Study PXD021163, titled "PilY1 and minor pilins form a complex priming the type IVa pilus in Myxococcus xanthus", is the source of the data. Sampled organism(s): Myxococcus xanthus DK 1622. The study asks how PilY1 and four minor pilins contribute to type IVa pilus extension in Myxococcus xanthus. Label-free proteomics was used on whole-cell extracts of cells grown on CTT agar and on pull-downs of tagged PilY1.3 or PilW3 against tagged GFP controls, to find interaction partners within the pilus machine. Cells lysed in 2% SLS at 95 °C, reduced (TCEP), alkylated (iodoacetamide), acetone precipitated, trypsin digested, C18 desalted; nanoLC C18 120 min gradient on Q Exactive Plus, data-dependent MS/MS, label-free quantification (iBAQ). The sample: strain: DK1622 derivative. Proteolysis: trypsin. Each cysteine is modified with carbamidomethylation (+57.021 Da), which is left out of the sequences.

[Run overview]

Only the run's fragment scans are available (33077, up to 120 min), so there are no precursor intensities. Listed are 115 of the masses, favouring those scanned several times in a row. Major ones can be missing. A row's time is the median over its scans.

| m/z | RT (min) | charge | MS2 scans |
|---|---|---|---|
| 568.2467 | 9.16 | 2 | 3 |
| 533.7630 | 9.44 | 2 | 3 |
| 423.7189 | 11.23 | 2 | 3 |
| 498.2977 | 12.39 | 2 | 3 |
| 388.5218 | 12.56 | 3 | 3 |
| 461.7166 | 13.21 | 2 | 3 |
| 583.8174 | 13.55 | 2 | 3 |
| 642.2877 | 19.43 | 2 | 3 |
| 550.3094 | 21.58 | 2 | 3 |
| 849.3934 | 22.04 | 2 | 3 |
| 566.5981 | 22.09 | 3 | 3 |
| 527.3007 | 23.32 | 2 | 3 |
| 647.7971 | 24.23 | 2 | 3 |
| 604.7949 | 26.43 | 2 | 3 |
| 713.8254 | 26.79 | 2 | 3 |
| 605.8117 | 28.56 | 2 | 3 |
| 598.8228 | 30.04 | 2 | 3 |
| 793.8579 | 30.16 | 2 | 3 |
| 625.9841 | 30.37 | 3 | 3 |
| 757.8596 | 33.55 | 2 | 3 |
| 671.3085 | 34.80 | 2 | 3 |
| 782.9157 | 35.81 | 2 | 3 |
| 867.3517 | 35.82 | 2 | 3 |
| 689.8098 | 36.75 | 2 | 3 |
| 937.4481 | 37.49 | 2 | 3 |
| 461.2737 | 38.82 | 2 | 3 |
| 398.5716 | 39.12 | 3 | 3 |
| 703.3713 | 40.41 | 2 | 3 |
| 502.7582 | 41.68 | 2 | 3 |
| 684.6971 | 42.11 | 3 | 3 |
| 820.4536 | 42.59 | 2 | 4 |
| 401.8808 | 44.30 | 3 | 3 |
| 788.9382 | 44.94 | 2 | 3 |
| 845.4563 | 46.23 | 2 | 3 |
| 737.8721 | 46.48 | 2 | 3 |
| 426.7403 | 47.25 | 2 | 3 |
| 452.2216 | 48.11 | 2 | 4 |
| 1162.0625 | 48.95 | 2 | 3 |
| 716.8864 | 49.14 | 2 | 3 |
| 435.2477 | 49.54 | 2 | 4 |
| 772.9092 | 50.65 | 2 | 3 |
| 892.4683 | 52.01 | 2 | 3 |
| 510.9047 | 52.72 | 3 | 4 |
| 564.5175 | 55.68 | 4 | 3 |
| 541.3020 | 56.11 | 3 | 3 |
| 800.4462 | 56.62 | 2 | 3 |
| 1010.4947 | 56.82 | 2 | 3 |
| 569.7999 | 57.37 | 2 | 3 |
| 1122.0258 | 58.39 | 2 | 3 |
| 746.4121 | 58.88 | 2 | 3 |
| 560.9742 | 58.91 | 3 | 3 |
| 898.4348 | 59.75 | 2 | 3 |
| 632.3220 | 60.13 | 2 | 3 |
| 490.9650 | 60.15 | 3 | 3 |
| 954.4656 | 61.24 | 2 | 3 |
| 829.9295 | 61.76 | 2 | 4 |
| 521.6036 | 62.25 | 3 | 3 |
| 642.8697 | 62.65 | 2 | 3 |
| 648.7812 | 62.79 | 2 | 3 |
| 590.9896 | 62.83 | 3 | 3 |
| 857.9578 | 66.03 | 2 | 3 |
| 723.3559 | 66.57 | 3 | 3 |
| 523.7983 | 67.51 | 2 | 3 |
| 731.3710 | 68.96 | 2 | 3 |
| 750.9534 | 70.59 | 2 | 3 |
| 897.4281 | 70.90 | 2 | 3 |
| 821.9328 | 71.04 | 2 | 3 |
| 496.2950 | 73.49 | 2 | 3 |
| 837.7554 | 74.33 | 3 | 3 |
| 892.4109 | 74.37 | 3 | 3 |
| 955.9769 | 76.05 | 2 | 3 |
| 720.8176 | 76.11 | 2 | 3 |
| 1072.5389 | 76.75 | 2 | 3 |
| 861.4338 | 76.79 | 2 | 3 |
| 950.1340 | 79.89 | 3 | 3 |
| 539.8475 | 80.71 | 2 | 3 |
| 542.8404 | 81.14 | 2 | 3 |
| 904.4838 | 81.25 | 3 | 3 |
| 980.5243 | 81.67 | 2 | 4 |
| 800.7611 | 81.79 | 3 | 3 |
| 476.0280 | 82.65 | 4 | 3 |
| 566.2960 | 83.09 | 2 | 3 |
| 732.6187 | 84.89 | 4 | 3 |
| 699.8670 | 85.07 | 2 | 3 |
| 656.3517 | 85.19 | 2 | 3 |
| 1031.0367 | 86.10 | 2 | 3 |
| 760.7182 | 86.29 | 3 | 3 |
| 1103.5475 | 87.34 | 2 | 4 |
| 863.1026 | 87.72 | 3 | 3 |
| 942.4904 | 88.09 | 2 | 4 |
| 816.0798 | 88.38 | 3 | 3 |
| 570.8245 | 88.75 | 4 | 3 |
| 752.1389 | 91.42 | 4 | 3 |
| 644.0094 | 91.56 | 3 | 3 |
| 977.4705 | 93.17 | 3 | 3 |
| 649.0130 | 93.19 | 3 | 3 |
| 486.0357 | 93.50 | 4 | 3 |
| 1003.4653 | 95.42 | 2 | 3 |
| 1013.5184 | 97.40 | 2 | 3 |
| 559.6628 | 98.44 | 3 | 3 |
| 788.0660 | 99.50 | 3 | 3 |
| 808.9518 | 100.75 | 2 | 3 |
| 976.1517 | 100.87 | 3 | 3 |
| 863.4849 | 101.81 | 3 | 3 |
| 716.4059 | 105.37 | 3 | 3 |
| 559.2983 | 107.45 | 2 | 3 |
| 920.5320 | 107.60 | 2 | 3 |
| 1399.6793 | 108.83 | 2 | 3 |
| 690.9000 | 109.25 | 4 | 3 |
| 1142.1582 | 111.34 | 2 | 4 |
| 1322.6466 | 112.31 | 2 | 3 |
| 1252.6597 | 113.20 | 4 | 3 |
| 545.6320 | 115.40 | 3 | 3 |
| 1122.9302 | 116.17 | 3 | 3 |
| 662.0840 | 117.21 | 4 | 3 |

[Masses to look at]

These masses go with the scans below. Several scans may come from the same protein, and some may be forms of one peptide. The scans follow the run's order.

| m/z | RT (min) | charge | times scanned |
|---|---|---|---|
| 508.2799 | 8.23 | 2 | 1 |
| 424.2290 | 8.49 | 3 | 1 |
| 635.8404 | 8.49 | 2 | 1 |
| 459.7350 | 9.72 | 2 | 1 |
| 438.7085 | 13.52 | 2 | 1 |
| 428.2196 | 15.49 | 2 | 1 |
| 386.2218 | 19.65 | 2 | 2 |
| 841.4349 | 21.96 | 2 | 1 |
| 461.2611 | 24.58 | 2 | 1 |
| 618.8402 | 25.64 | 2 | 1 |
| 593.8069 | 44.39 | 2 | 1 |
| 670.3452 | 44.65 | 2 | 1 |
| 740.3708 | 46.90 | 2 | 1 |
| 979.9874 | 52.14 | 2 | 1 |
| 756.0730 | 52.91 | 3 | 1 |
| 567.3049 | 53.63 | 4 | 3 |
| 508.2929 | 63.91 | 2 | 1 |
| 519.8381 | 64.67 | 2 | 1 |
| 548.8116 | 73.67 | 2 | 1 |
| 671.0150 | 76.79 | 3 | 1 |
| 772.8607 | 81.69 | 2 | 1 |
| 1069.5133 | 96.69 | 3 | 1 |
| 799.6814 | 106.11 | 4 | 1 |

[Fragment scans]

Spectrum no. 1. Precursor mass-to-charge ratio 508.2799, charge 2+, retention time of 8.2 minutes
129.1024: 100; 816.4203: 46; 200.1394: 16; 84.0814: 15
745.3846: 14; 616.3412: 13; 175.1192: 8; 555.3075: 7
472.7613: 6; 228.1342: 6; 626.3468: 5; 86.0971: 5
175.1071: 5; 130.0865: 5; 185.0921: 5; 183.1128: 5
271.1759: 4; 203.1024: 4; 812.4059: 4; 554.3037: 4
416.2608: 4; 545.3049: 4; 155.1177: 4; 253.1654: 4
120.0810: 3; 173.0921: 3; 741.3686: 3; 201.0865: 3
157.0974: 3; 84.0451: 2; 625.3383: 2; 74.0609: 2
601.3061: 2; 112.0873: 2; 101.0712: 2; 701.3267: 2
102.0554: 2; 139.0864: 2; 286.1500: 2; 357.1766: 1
Candidate: AKAEAELQR
Est. probability: 99%
From: Membrane protein (MXAN_5028, Q1D2E0)
Labelled peaks: imm E-H2O at 84.0451, imm K-NH3 at 84.0814, imm L/I at 86.0971, imm Q at 101.0712, imm E at 102.0554, imm R-NH3 at 112.0873, y1+ at 175.1192, b2-NH3+ at 183.1128, b2+ at 200.1394, b3-H2O+ at 253.1654, b3+ at 271.1759, y2-NH3+ at 286.1500, y3+ at 416.2608, y8++ at 472.7613, y4+ at 545.3049, y5+ at 616.3412, y6+ at 745.3846, y7+ at 816.4203

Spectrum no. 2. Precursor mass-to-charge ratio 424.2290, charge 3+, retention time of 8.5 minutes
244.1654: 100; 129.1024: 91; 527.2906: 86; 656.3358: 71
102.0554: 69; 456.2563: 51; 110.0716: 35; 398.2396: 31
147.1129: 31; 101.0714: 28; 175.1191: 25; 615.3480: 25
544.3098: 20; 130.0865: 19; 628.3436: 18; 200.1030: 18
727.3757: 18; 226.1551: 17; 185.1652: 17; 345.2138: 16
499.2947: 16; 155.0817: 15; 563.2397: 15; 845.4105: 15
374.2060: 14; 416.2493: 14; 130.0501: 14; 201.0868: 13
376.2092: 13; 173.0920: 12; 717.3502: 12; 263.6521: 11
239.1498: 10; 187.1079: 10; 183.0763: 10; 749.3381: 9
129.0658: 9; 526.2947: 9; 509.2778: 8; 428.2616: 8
Candidate: VRAEAEAQATPK
Est. probability: 99%
From: Membrane protein (MXAN_5028, Q1D2E0)
Labelled peaks: imm Q at 101.0714, imm E at 102.0554, y1-H2O+ at 129.1024, y1-NH3+ at 130.0865, y1+ at 147.1129, int AT-H2O at 155.0817, int AT at 173.0920, int AE-H2O at 183.0763, int AQ at 200.1030, int AE at 201.0868, y2-H2O+ at 226.1551, b2-NH3+ at 239.1498, y2+ at 244.1654, y5-H2O++ at 263.6521, y3+ at 345.2138, y4-H2O+ at 398.2396, y4+ at 416.2493, a4+ at 428.2616, b4+ at 456.2563, b5-H2O+ at 509.2778, y5-H2O+ at 526.2947, b5+ at 527.2906, y5+ at 544.3098, y6+ at 615.3480, a6+ at 628.3436, b6+ at 656.3358, b7+ at 727.3757

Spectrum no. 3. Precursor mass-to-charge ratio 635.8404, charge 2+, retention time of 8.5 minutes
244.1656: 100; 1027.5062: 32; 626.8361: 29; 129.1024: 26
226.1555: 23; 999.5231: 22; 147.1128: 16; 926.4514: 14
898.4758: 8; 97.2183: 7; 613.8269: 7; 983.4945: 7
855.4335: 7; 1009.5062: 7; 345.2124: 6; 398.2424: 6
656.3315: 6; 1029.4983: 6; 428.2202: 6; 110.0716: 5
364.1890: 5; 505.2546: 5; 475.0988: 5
The same neutral mass as scan 2, in a different charge state and at about the same time. Recurring here: scan 2's b6+, y1+, y2+ and y3+.
Candidate: VRAEAEAQATPK
Est. probability: 99%
From: Membrane protein (MXAN_5028, Q1D2E0)
Labelled peaks: y1-H2O+ at 129.1024, y1+ at 147.1128, y2-H2O+ at 226.1555, y2+ at 244.1656, y3+ at 345.2124, b7++ at 364.1890, y4-H2O+ at 398.2424, b8++ at 428.2202, b10-H2O++ at 505.2546, precursor-H2O++ at 626.8361, b6+ at 656.3315, b8+ at 855.4335, a9+ at 898.4758, b9+ at 926.4514, a10+ at 999.5231, b10-H2O+ at 1009.5062, b10+ at 1027.5062

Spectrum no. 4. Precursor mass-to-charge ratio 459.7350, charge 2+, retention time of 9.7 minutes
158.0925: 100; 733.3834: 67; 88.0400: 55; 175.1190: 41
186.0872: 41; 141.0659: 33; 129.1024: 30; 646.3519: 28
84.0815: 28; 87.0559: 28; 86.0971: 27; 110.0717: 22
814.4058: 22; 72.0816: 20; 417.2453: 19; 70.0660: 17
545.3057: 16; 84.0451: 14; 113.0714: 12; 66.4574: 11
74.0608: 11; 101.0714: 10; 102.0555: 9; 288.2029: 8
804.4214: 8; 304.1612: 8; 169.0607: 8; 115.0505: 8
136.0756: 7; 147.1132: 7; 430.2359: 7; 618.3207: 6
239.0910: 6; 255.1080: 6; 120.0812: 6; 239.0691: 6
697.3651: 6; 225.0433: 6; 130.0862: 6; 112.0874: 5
Candidate: NASTQLER
Est. probability: 99%
From: Membrane protein (MXAN_5028, Q1D2E0)
Labelled peaks: imm T at 74.0608, imm E-H2O at 84.0451, imm L/I at 86.0971, a1+ at 87.0559, imm Q at 101.0714, imm E at 102.0555, imm R-NH3 at 112.0874, a2+ at 158.0925, b2-NH3+ at 169.0607, y1+ at 175.1190, b2+ at 186.0872, b3-H2O+ at 255.1080, y2+ at 304.1612, y3+ at 417.2453, y4+ at 545.3057, y5+ at 646.3519, y6+ at 733.3834, y7+ at 804.4214

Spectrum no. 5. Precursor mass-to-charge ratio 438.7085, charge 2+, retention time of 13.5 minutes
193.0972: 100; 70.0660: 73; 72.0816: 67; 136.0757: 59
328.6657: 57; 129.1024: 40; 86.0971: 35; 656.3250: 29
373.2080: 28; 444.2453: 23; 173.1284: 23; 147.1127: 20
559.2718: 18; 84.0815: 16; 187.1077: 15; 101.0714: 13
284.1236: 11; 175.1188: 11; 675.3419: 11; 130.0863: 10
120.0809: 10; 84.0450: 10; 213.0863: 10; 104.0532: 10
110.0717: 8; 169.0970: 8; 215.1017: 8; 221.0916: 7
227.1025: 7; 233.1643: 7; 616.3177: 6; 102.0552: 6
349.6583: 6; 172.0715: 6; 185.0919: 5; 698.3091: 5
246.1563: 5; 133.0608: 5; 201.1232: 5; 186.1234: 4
Candidate: GYPDAPEK
Est. probability: 99%
From: Phosphoribosylamine--glycine ligase (purD, Q1D896)
Labelled peaks: imm P at 70.0660, imm E-H2O at 84.0450, imm K-NH3 at 84.0815, imm E at 102.0552, y1-H2O+ at 129.1024, y1-NH3+ at 130.0863, imm Y at 136.0757, y1+ at 147.1127, int AP at 169.0970, int PD-CO at 185.0919, a2+ at 193.0972, int PD at 213.0863, b2+ at 221.0916, int PE at 227.1025, int PDA at 284.1236, y6++ at 328.6657, y3+ at 373.2080, y4+ at 444.2453, y5+ at 559.2718, y6+ at 656.3250

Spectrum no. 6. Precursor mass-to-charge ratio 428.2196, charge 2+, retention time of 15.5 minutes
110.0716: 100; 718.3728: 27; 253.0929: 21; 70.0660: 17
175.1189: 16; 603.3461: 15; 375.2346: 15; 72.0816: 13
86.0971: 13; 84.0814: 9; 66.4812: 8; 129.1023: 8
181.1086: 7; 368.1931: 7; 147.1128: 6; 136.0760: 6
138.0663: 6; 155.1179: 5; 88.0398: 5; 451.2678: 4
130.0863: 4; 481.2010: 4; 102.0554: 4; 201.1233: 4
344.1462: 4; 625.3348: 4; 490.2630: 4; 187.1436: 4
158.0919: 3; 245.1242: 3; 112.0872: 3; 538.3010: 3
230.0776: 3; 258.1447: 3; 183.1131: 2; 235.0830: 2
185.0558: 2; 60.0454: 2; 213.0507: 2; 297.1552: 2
Candidate: HDLDLSR
Est. probability: 99%
From: Membrane protein (MXAN_5028, Q1D2E0)
Labelled peaks: imm S at 60.0454, imm L/I at 86.0971, imm D at 88.0398, imm H at 110.0716, imm R-NH3 at 112.0872, y1-NH3+ at 158.0919, y1+ at 175.1189, int LS-H2O at 183.1131, int LS at 201.1233, b2-H2O+ at 235.0830, y2-NH3+ at 245.1242, b2+ at 253.0929, int DLD at 344.1462, y3+ at 375.2346, b4+ at 481.2010, y4+ at 490.2630, y5+ at 603.3461, y6+ at 718.3728

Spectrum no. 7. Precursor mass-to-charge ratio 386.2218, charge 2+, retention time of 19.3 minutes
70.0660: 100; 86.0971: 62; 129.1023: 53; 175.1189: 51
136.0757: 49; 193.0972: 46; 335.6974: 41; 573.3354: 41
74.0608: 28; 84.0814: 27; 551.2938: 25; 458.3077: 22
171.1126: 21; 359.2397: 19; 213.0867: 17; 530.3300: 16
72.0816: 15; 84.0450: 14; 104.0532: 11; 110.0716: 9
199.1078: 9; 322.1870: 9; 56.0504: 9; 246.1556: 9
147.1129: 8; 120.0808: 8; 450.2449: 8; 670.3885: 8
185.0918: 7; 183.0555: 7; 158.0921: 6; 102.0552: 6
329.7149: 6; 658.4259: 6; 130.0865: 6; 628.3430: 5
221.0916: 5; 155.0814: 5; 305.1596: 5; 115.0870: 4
Candidate: TPDVIAR
Est. probability: 99%
From: Methionine aminopeptidase (map, Q1CWM6)
Labelled peaks: imm P at 70.0660, imm V at 72.0816, a1+ at 74.0608, imm L/I at 86.0971, y1-NH3+ at 158.0921, a2+ at 171.1126, y1+ at 175.1189, int PD-CO at 185.0918, b2+ at 199.1078, int PD at 213.0867, y2+ at 246.1556, y6++ at 335.6974, y3+ at 359.2397, y4+ at 458.3077, y5+ at 573.3354, y6+ at 670.3885

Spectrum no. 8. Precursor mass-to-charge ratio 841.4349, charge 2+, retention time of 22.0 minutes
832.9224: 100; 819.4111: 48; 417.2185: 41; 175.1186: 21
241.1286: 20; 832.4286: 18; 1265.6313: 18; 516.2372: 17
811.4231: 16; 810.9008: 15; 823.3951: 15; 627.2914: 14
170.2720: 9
Candidate: TREELSHALVENQR
Est. probability: 60%
From: Membrane protein (MXAN_5028, Q1D2E0), if the peptide is right
Labelled peaks: y1+ at 175.1186, b2-NH3+ at 241.1286, y3+ at 417.2185, b4+ at 516.2372, precursor-H2O++ at 832.4286, precursor-NH3++ at 832.9224, b11+ at 1265.6313

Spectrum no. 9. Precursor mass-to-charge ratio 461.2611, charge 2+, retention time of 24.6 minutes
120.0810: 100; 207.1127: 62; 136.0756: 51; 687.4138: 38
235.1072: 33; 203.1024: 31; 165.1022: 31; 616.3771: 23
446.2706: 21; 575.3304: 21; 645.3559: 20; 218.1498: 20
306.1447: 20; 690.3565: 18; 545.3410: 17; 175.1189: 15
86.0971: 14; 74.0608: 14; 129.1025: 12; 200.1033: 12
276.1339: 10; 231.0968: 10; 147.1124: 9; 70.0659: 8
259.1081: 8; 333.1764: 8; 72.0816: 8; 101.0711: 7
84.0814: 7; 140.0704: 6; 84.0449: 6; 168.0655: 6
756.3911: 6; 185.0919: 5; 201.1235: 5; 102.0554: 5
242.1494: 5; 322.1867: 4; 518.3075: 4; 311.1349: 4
Candidate: AYAAVATVR
Est. probability: 99%
From: Phosphoribosylamine--glycine ligase (purD, Q1D896)
Labelled peaks: imm V at 72.0816, imm T at 74.0608, imm Y at 136.0756, y1+ at 175.1189, int TV at 201.1235, a2+ at 207.1127, b2+ at 235.1072, int AAV at 242.1494, b3+ at 306.1447, y4+ at 446.2706, y5+ at 545.3410, y6+ at 616.3771, y7+ at 687.4138

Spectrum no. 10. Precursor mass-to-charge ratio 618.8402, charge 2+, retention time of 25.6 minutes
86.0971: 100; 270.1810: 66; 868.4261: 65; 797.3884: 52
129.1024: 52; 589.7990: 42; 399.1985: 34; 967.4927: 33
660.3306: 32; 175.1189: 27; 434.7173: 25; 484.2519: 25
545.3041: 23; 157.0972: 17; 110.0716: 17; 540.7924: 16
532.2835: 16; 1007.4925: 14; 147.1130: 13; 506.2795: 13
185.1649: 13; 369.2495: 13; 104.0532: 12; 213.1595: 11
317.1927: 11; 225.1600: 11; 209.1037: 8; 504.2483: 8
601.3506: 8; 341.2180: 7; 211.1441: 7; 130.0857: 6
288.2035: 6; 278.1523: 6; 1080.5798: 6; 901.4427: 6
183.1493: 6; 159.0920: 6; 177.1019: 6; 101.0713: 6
Candidate: GVIVAHDVEAAR
Est. probability: 99%
From: Phosphoribosylamine--glycine ligase (purD, Q1D896)
Labelled peaks: imm L/I at 86.0971, imm H at 110.0716, a2+ at 129.1024, b2+ at 157.0972, y1+ at 175.1189, int VI-CO at 185.1649, int AH at 209.1037, int VI at 213.1595, b3+ at 270.1810, y3+ at 317.1927, b4+ at 369.2495, y7++ at 399.1985, y8++ at 434.7173, y9++ at 484.2519, y10-NH3++ at 532.2835, y10++ at 540.7924, y5+ at 545.3041, y6+ at 660.3306, y7+ at 797.3884, y8+ at 868.4261, y9+ at 967.4927, y10+ at 1080.5798

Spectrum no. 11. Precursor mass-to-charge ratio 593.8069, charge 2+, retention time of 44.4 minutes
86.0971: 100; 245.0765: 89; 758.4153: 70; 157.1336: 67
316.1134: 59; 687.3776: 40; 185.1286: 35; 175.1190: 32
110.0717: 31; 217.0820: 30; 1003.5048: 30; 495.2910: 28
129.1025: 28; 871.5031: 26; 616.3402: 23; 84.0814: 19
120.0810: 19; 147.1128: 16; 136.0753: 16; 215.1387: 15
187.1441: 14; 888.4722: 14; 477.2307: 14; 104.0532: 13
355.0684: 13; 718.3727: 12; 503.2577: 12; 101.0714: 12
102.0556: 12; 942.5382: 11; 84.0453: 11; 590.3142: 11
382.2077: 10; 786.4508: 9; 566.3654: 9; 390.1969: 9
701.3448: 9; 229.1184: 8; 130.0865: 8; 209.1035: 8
Candidate: DEALAALQAER
Est. probability: 99%
From: Uncharacterized protein (MXAN_0159, Q1DFY1)
Labelled peaks: imm E-H2O at 84.0453, imm L/I at 86.0971, imm Q at 101.0714, imm E at 102.0556, y1+ at 175.1190, a2+ at 217.0820, b2+ at 245.0765, b3+ at 316.1134, y4+ at 503.2577, y5+ at 616.3402, y6+ at 687.3776, y7+ at 758.4153, y8+ at 871.5031, y9+ at 942.5382
Probable co-eluting peptide: ALDGLQLSGGEK (2+), giving y1+ at 147.1128, b2+ at 185.1286, y4+ at 390.1969, y5+ at 477.2307, y6+ at 590.3142, y7+ at 718.3727, y9+ at 888.4722, y10+ at 1003.5048

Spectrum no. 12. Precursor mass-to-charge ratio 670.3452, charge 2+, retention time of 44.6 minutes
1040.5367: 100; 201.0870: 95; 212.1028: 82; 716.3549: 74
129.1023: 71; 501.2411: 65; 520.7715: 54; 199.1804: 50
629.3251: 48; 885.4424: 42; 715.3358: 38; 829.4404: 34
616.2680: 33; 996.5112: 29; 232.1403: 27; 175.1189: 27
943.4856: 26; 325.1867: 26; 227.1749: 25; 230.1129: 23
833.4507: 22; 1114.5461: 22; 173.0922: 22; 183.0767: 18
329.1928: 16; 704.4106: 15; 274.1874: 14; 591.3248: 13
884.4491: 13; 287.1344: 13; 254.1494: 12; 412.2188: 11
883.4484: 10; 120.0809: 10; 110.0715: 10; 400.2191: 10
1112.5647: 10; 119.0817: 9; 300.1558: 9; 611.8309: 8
Candidate: EAVPNISPEEVR
Est. probability: 99%
From: Uncharacterized protein (MXAN_1962, Q1DAX6)
Labelled peaks: a2+ at 173.0922, y1+ at 175.1189, b2-H2O+ at 183.0767, b2+ at 201.0870, int PN at 212.1028, y2+ at 274.1874, b3+ at 300.1558, int PNI at 325.1867, int PNIS at 412.2188, y9++ at 520.7715, y5+ at 629.3251, y6+ at 716.3549, y7+ at 829.4404, y8+ at 943.4856, y9+ at 1040.5367

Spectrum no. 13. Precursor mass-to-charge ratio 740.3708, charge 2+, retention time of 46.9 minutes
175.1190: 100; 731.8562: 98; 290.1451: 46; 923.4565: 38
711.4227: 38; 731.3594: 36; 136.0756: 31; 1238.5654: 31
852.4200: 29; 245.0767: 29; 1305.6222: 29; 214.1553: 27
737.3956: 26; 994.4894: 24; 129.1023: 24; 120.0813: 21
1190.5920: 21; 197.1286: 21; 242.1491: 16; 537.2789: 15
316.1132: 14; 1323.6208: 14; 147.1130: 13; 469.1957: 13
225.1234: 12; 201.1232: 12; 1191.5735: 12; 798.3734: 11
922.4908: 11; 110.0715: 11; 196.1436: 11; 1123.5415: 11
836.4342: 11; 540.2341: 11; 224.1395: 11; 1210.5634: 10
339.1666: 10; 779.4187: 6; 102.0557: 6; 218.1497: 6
Candidate: RLFSFQGPGAEDR
Est. probability: 99%
From: Lipoprotein (MXAN_1063, Q1DDE9)
Labelled peaks: imm E at 102.0557, imm F at 120.0813, y1+ at 175.1190, int ED at 245.0767, y2+ at 290.1451, int AED at 316.1132, precursor-H2O++ at 731.3594, precursor-NH3++ at 731.8562, b6+ at 779.4187, b7+ at 836.4342, b11+ at 1190.5920, y11+ at 1210.5634, b12+ at 1305.6222, y12+ at 1323.6208
Probable co-eluting peptide: QLDEAADSLAQYR (2+), giving b2+ at 242.1491, y4+ at 537.2789, y6+ at 737.3956, y7+ at 852.4200, y8+ at 923.4565, y9+ at 994.4894, y10+ at 1123.5415, y11+ at 1238.5654

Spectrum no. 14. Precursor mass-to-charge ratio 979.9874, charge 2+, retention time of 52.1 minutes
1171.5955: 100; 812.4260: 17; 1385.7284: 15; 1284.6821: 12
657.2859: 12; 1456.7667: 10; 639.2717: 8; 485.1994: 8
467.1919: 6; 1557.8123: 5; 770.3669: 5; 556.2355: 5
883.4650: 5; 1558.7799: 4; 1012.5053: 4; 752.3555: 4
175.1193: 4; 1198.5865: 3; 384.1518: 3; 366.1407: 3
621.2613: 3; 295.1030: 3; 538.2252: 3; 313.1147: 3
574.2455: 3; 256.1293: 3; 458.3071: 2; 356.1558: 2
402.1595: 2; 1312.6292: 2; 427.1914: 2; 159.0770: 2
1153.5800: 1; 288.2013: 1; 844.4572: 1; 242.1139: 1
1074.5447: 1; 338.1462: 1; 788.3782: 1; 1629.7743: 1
Candidate: EGGSATATIPTEQEEAVLR
Est. probability: 99%
From: Lipoprotein (MXAN_1063, Q1DDE9)
Labelled peaks: a2+ at 159.0770, y1+ at 175.1193, y2+ at 288.2013, b4-H2O+ at 313.1147, b5-H2O+ at 384.1518, b5+ at 402.1595, y4+ at 458.3071, b6-H2O+ at 485.1994, b7-H2O+ at 556.2355, b7+ at 574.2455, b8-H2O+ at 657.2859, b9-H2O+ at 770.3669, b9+ at 788.3782, y7+ at 844.4572, y9+ at 1074.5447, y10-H2O+ at 1153.5800, y10+ at 1171.5955, y11+ at 1284.6821, y12+ at 1385.7284, y13+ at 1456.7667, y14+ at 1557.8123
Probable co-eluting peptide: TSAAADMNWEAPPGEASVR (2+), giving y8+ at 812.4260, y9+ at 883.4650, y10+ at 1012.5053, y11+ at 1198.5865, y12+ at 1312.6292

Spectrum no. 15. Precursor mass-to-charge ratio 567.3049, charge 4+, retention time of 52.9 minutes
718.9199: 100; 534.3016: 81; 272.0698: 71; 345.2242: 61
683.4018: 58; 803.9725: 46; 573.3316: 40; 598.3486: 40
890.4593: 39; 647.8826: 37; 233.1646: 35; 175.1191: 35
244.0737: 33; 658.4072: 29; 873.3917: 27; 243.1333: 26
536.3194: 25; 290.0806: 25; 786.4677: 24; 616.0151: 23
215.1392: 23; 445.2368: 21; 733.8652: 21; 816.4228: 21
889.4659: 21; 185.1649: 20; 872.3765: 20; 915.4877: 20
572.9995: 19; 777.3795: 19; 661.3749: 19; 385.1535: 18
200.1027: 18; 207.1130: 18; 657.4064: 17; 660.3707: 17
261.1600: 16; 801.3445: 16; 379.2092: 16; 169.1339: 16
Candidate: ECLEQGIAAVKPGRPISDIGR
Est. probability: 99%
From: Methionine aminopeptidase (map, Q1CWM6)
Labelled peaks: y1+ at 175.1191, int LE-CO at 215.1392, int LE at 243.1333, b2-H2O+ at 272.0698, b2+ at 290.0806, y3+ at 345.2242, y7++ at 379.2092, b3-H2O+ at 385.1535, y10++ at 534.3016, y16+++ at 536.3194, y11++ at 598.3486, y12++ at 647.8826, y6+ at 660.3707, y13++ at 683.4018, y14++ at 718.9199, y16++ at 803.9725

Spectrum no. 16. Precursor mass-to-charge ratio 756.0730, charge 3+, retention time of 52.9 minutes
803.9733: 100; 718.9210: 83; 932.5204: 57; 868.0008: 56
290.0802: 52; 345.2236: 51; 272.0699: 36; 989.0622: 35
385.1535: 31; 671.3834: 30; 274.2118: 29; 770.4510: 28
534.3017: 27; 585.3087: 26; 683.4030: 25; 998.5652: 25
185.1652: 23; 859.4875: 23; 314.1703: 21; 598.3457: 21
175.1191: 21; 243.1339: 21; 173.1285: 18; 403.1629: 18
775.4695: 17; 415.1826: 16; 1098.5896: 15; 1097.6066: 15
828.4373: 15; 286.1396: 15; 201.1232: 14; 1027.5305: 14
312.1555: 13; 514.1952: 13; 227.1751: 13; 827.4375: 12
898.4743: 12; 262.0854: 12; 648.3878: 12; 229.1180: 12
Same neutral mass as scan 15, at another charge and at about the same time. Recurring here: scan 15's b2+, y1+, y3+, y10++, y11++, y13++, y14++ and y16++.
Candidate: ECLEQGIAAVKPGRPISDIGR
Est. probability: 99%
From: Methionine aminopeptidase (map, Q1CWM6)
Labelled peaks: int IS-CO at 173.1285, y1+ at 175.1191, int IS at 201.1232, int DI at 229.1180, int LE at 243.1339, a2+ at 262.0854, b2-H2O+ at 272.0699, int DIG at 286.1396, b2+ at 290.0802, y3+ at 345.2236, b3-H2O+ at 385.1535, b3+ at 403.1629, b4-H2O+ at 514.1952, y10++ at 534.3017, y11++ at 598.3457, y13++ at 683.4030, y14++ at 718.9210, y15++ at 775.4695, y16++ at 803.9733, y17-NH3++ at 859.4875, y17++ at 868.0008, y18++ at 932.5204, y19++ at 989.0622

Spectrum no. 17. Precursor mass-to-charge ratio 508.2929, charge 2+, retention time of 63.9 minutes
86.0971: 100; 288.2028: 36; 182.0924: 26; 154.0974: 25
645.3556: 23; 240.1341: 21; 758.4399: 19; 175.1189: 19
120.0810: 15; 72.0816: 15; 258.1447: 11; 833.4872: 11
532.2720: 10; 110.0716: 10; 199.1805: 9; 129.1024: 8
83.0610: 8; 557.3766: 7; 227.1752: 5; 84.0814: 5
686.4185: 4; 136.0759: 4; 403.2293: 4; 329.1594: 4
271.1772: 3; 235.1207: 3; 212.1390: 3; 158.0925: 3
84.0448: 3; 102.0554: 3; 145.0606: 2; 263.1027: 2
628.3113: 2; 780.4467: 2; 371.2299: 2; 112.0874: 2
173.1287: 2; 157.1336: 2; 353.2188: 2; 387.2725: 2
Candidate: GSILLEDLR
Est. probability: 99%
From: NADH-quinone oxidoreductase subunit K (nuoK, Q1DDD0)
Labelled peaks: imm E-H2O at 84.0448, imm L/I at 86.0971, imm E at 102.0554, imm R-NH3 at 112.0874, b2+ at 145.0606, y1-NH3+ at 158.0925, y1+ at 175.1189, int IL-CO at 199.1805, int IL at 227.1752, b3-H2O+ at 240.1341, b3+ at 258.1447, y2-NH3+ at 271.1772, y2+ at 288.2028, b4-H2O+ at 353.2188, b4+ at 371.2299, y3+ at 403.2293, y4+ at 532.2720, y5+ at 645.3556, y6+ at 758.4399

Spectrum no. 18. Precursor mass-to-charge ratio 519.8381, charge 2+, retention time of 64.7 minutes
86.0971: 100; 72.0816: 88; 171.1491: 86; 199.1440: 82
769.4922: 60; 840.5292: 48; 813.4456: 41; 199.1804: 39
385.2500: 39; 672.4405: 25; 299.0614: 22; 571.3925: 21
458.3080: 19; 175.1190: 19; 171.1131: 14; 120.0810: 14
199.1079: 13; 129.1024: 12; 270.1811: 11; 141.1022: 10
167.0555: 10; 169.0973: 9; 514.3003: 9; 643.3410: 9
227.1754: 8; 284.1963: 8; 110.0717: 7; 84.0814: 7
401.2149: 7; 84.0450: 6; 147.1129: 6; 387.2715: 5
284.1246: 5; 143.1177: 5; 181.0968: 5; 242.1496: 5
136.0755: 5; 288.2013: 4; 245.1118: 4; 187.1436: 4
Candidate: VVAPTLAVLR
Est. probability: 99%
From: Phosphoribosylamine--glycine ligase (purD, Q1D896)
Labelled peaks: imm V at 72.0816, imm L/I at 86.0971, int AP-CO at 141.1022, int VA-CO at 143.1177, int AP at 169.0973, int VA at 171.1131, a2+ at 171.1491, y1+ at 175.1190, int PT-H2O at 181.0968, int PT at 199.1079, b2+ at 199.1440, b3+ at 270.1811, y2+ at 288.2013, y7++ at 385.2500, y3+ at 387.2715, y4+ at 458.3080, y5+ at 571.3925, y6+ at 672.4405, y7+ at 769.4922, y8+ at 840.5292
Probable co-eluting peptide: LIGLEIPER (2+), giving b2+ at 227.1754, b3+ at 284.1963, y3+ at 401.2149, y4+ at 514.3003, y5+ at 643.3410, y7+ at 813.4456

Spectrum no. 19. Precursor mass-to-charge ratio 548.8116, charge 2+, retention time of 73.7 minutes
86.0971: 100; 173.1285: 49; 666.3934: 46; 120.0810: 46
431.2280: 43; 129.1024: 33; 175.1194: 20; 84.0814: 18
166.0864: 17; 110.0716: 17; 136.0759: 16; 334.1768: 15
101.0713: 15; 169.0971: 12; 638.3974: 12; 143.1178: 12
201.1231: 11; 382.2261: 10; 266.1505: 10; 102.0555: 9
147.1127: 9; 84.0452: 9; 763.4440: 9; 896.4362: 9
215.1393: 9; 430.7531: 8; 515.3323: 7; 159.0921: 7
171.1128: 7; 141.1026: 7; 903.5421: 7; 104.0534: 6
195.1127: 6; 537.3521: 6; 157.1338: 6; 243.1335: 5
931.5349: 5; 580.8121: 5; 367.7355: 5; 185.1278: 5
Candidate: GRLPLEPPAF
Est. probability: 99%
From: Uncharacterized protein (MXAN_1962, Q1DAX6)
Labelled peaks: imm E-H2O at 84.0452, imm L/I at 86.0971, imm E at 102.0555, imm F at 120.0810, int PA-CO at 141.1026, y1+ at 166.0864, int PA at 169.0971, int PP at 195.1127, int LE-CO at 215.1393, int LE at 243.1335, int PPA at 266.1505, y3+ at 334.1768, b7++ at 382.2261, b8++ at 430.7531, y4+ at 431.2280, b5+ at 537.3521, a6+ at 638.3974, b6+ at 666.3934, b7+ at 763.4440, a9+ at 903.5421, b9+ at 931.5349

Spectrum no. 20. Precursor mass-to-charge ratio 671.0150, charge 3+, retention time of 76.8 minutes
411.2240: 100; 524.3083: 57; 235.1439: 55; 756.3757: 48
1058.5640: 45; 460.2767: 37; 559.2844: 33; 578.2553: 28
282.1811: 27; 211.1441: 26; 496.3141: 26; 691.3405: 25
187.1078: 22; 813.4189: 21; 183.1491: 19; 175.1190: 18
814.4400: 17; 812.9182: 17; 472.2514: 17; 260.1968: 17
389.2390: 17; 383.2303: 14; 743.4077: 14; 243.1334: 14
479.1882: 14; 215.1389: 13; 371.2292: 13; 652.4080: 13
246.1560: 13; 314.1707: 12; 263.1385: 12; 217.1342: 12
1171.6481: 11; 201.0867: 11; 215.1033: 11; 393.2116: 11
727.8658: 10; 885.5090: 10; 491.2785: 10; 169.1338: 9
Candidate: YVPDEHVIPFAALSPEAR
Est. probability: 99%
From: Fe2OG dioxygenase domain-containing protein (MXAN_2308, Q1D9Z5)
Labelled peaks: y1+ at 175.1190, a2+ at 235.1439, y2+ at 246.1560, b2+ at 263.1385, y4+ at 472.2514, int PDEH at 479.1882, y5+ at 559.2844, int PDEHV at 578.2553, int PDEHVI at 691.3405, y7+ at 743.4077, y8+ at 814.4400, y10+ at 1058.5640, y11+ at 1171.6481

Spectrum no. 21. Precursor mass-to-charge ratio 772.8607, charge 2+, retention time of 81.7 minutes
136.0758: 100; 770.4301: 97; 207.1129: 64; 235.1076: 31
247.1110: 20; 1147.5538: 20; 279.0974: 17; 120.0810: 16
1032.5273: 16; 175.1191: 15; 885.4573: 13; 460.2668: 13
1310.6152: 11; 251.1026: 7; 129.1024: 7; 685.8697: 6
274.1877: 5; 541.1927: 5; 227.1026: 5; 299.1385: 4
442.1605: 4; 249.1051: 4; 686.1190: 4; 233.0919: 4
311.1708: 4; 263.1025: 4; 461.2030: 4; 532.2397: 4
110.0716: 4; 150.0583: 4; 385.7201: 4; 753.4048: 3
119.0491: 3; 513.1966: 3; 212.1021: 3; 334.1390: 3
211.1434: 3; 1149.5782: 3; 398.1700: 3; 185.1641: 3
Candidate: AYYDFDPNVWVR
Est. probability: 99%
From: Lipoprotein (MXAN_1063, Q1DDE9)
Labelled peaks: imm F at 120.0810, imm Y at 136.0758, y1+ at 175.1191, a2+ at 207.1129, int PN at 212.1021, b2+ at 235.1076, int YD-CO at 251.1026, int DF at 263.1025, y2+ at 274.1877, int YD at 279.0974, int PNV at 311.1708, y6++ at 385.7201, b3+ at 398.1700, int YYD at 442.1605, y3+ at 460.2668, b4+ at 513.1966, int YDFD at 541.1927, y6-NH3+ at 753.4048, y6+ at 770.4301, y7+ at 885.4573, y8+ at 1032.5273, y9+ at 1147.5538, y10+ at 1310.6152

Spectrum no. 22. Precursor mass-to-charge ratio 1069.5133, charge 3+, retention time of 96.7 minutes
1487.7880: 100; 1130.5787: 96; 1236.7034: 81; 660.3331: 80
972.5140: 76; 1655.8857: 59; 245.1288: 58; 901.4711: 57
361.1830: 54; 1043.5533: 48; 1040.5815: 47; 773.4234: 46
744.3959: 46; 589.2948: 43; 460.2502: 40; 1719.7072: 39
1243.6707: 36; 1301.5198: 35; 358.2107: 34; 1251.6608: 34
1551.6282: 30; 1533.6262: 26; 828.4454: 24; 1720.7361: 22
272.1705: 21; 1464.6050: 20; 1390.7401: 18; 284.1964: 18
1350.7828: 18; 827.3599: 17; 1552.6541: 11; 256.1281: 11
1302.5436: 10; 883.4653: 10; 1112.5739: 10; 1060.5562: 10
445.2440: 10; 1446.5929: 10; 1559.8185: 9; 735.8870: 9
Candidate: VGEGDTGPNTGGMGAYSPAPFLSAAQLAEVGER
Est. probability: 90%
From: Phosphoribosylamine--glycine ligase (purD, Q1D896)
Labelled peaks: int PF at 245.1288, int TGP at 256.1281, int PFL at 358.2107, y3+ at 361.1830, int PFLS at 445.2440, y4+ at 460.2502, y5+ at 589.2948, y6+ at 660.3331, y14-NH3++ at 735.8870, y14++ at 744.3959, y7+ at 773.4234, b9+ at 827.3599, y16++ at 828.4454, y8-H2O+ at 883.4653, y8+ at 901.4711, y9+ at 972.5140, y10+ at 1043.5533, y11-H2O+ at 1112.5739, y11+ at 1130.5787, y12+ at 1243.6707, b15+ at 1301.5198, y13+ at 1390.7401, b16-H2O+ at 1446.5929, b16+ at 1464.6050, y14+ at 1487.7880, b17-H2O+ at 1533.6262, b17+ at 1551.6282, y16+ at 1655.8857, b19+ at 1719.7072

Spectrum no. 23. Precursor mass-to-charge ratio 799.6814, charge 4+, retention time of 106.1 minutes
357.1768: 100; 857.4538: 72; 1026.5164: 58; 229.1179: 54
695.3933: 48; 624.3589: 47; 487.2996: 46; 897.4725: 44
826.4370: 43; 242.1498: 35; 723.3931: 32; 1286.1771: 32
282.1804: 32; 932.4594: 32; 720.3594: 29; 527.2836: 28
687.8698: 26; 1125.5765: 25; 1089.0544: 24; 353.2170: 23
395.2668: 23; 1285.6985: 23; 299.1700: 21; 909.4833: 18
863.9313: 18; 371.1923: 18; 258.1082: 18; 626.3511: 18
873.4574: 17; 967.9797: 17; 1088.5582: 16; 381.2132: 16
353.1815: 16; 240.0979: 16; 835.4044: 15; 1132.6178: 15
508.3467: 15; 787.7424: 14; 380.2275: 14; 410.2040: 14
Candidate: VEQLGVPLALLQAHGSVSAEAVEAMAHGALAR
Est. probability: 99%
From: Competence/damage-inducible protein CinA domain protein (MXAN_7138, Q1CWH2)
Labelled peaks: b2+ at 229.1179, int EQ-H2O at 240.0979, int QL at 242.1498, int EQ at 258.1082, int PLA at 282.1804, int QLG at 299.1700, int EQL-H2O at 353.1815, b3+ at 357.1768, int EQL at 371.1923, int PLAL at 395.2668, y5+ at 487.2996, int PLALL at 508.3467, b5+ at 527.2836, y6+ at 624.3589, b6+ at 626.3511, y7+ at 695.3933, y8+ at 826.4370, y26+++ at 857.4538, y18++ at 863.9313, y9+ at 897.4725, y28+++ at 909.4833, y19++ at 932.4594, y20++ at 967.9797, y10+ at 1026.5164, y22++ at 1088.5582, y22++ M+1 at 1089.0544, y11+ at 1125.5765

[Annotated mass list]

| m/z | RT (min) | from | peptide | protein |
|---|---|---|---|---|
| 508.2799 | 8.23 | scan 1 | AKAEAELQR | Membrane protein (Q1D2E0) |
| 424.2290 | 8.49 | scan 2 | VRAEAEAQATPK | Membrane protein (Q1D2E0) |
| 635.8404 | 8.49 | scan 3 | VRAEAEAQATPK | Membrane protein (Q1D2E0) |
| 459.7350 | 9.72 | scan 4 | NASTQLER | Membrane protein (Q1D2E0) |
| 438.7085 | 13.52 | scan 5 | GYPDAPEK | purD |
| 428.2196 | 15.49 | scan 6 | HDLDLSR | Membrane protein (Q1D2E0) |
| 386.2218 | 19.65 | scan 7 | TPDVIAR | map |
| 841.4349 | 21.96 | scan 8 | TREELSHALVENQR (uncertain) | Membrane protein (Q1D2E0), if the peptide is right |
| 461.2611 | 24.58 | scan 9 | AYAAVATVR | purD |
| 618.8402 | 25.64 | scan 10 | GVIVAHDVEAAR | purD |
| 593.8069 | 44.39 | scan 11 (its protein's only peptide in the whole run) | DEALAALQAER | Uncharacterized protein (Q1DFY1) (rests on one peptide) |
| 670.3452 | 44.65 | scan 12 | EAVPNISPEEVR | Uncharacterized protein (Q1DAX6) |
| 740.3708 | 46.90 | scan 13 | RLFSFQGPGAEDR | Lipoprotein (Q1DDE9) |
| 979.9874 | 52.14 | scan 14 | EGGSATATIPTEQEEAVLR | Lipoprotein (Q1DDE9) |
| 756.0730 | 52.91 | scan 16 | ECLEQGIAAVKPGRPISDIGR | map |
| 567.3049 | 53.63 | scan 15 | ECLEQGIAAVKPGRPISDIGR | map |
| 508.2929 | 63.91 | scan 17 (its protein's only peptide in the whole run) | GSILLEDLR | nuoK (rests on one peptide) |
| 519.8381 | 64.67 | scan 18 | VVAPTLAVLR | purD |
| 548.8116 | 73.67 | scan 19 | GRLPLEPPAF | Uncharacterized protein (Q1DAX6) |
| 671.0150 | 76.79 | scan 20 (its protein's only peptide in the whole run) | YVPDEHVIPFAALSPEAR | Fe2OG dioxygenase domain-containing protein (Q1D9Z5) (rests on one peptide) |
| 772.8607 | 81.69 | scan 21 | AYYDFDPNVWVR | Lipoprotein (Q1DDE9) |
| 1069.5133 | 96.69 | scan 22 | VGEGDTGPNTGGMGAYSPAPFLSAAQLAEVGER | purD |
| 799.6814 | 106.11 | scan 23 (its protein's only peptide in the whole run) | VEQLGVPLALLQAHGSVSAEAVEAMAHGALAR | Competence/damage-inducible protein CinA domain protein (Q1CWH2) (rests on one peptide) |

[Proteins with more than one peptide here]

- Scans 1, 2, 3, 4 and 6: 4 peptides of Membrane protein (MXAN_5028, Q1D2E0). These scans cover residues 51-59, 108-115, 241-247 and 305-316 of its 342 residues. Scan 8 may belong here too.
- Scans 5, 9, 10, 18 and 22: 5 peptides of Phosphoribosylamine--glycine ligase (purD, Q1D896). These scans cover residues 153-164, 214-256, 335-342 and 394-402 of its 421 residues.
- Scans 7, 15 and 16: 2 peptides of Methionine aminopeptidase (map, Q1CWM6). These scans cover residues 89-95 and 211-231 of its 331 residues.
- Scans 12 and 19: 2 peptides of Uncharacterized protein (MXAN_1962, Q1DAX6). These scans cover residues 46-57 and 94-103 of its 103 residues.
- Scans 13, 14 and 21: 3 peptides of Lipoprotein (MXAN_1063, Q1DDE9). These scans cover residues 125-136, 164-176 and 204-222 of its 270 residues.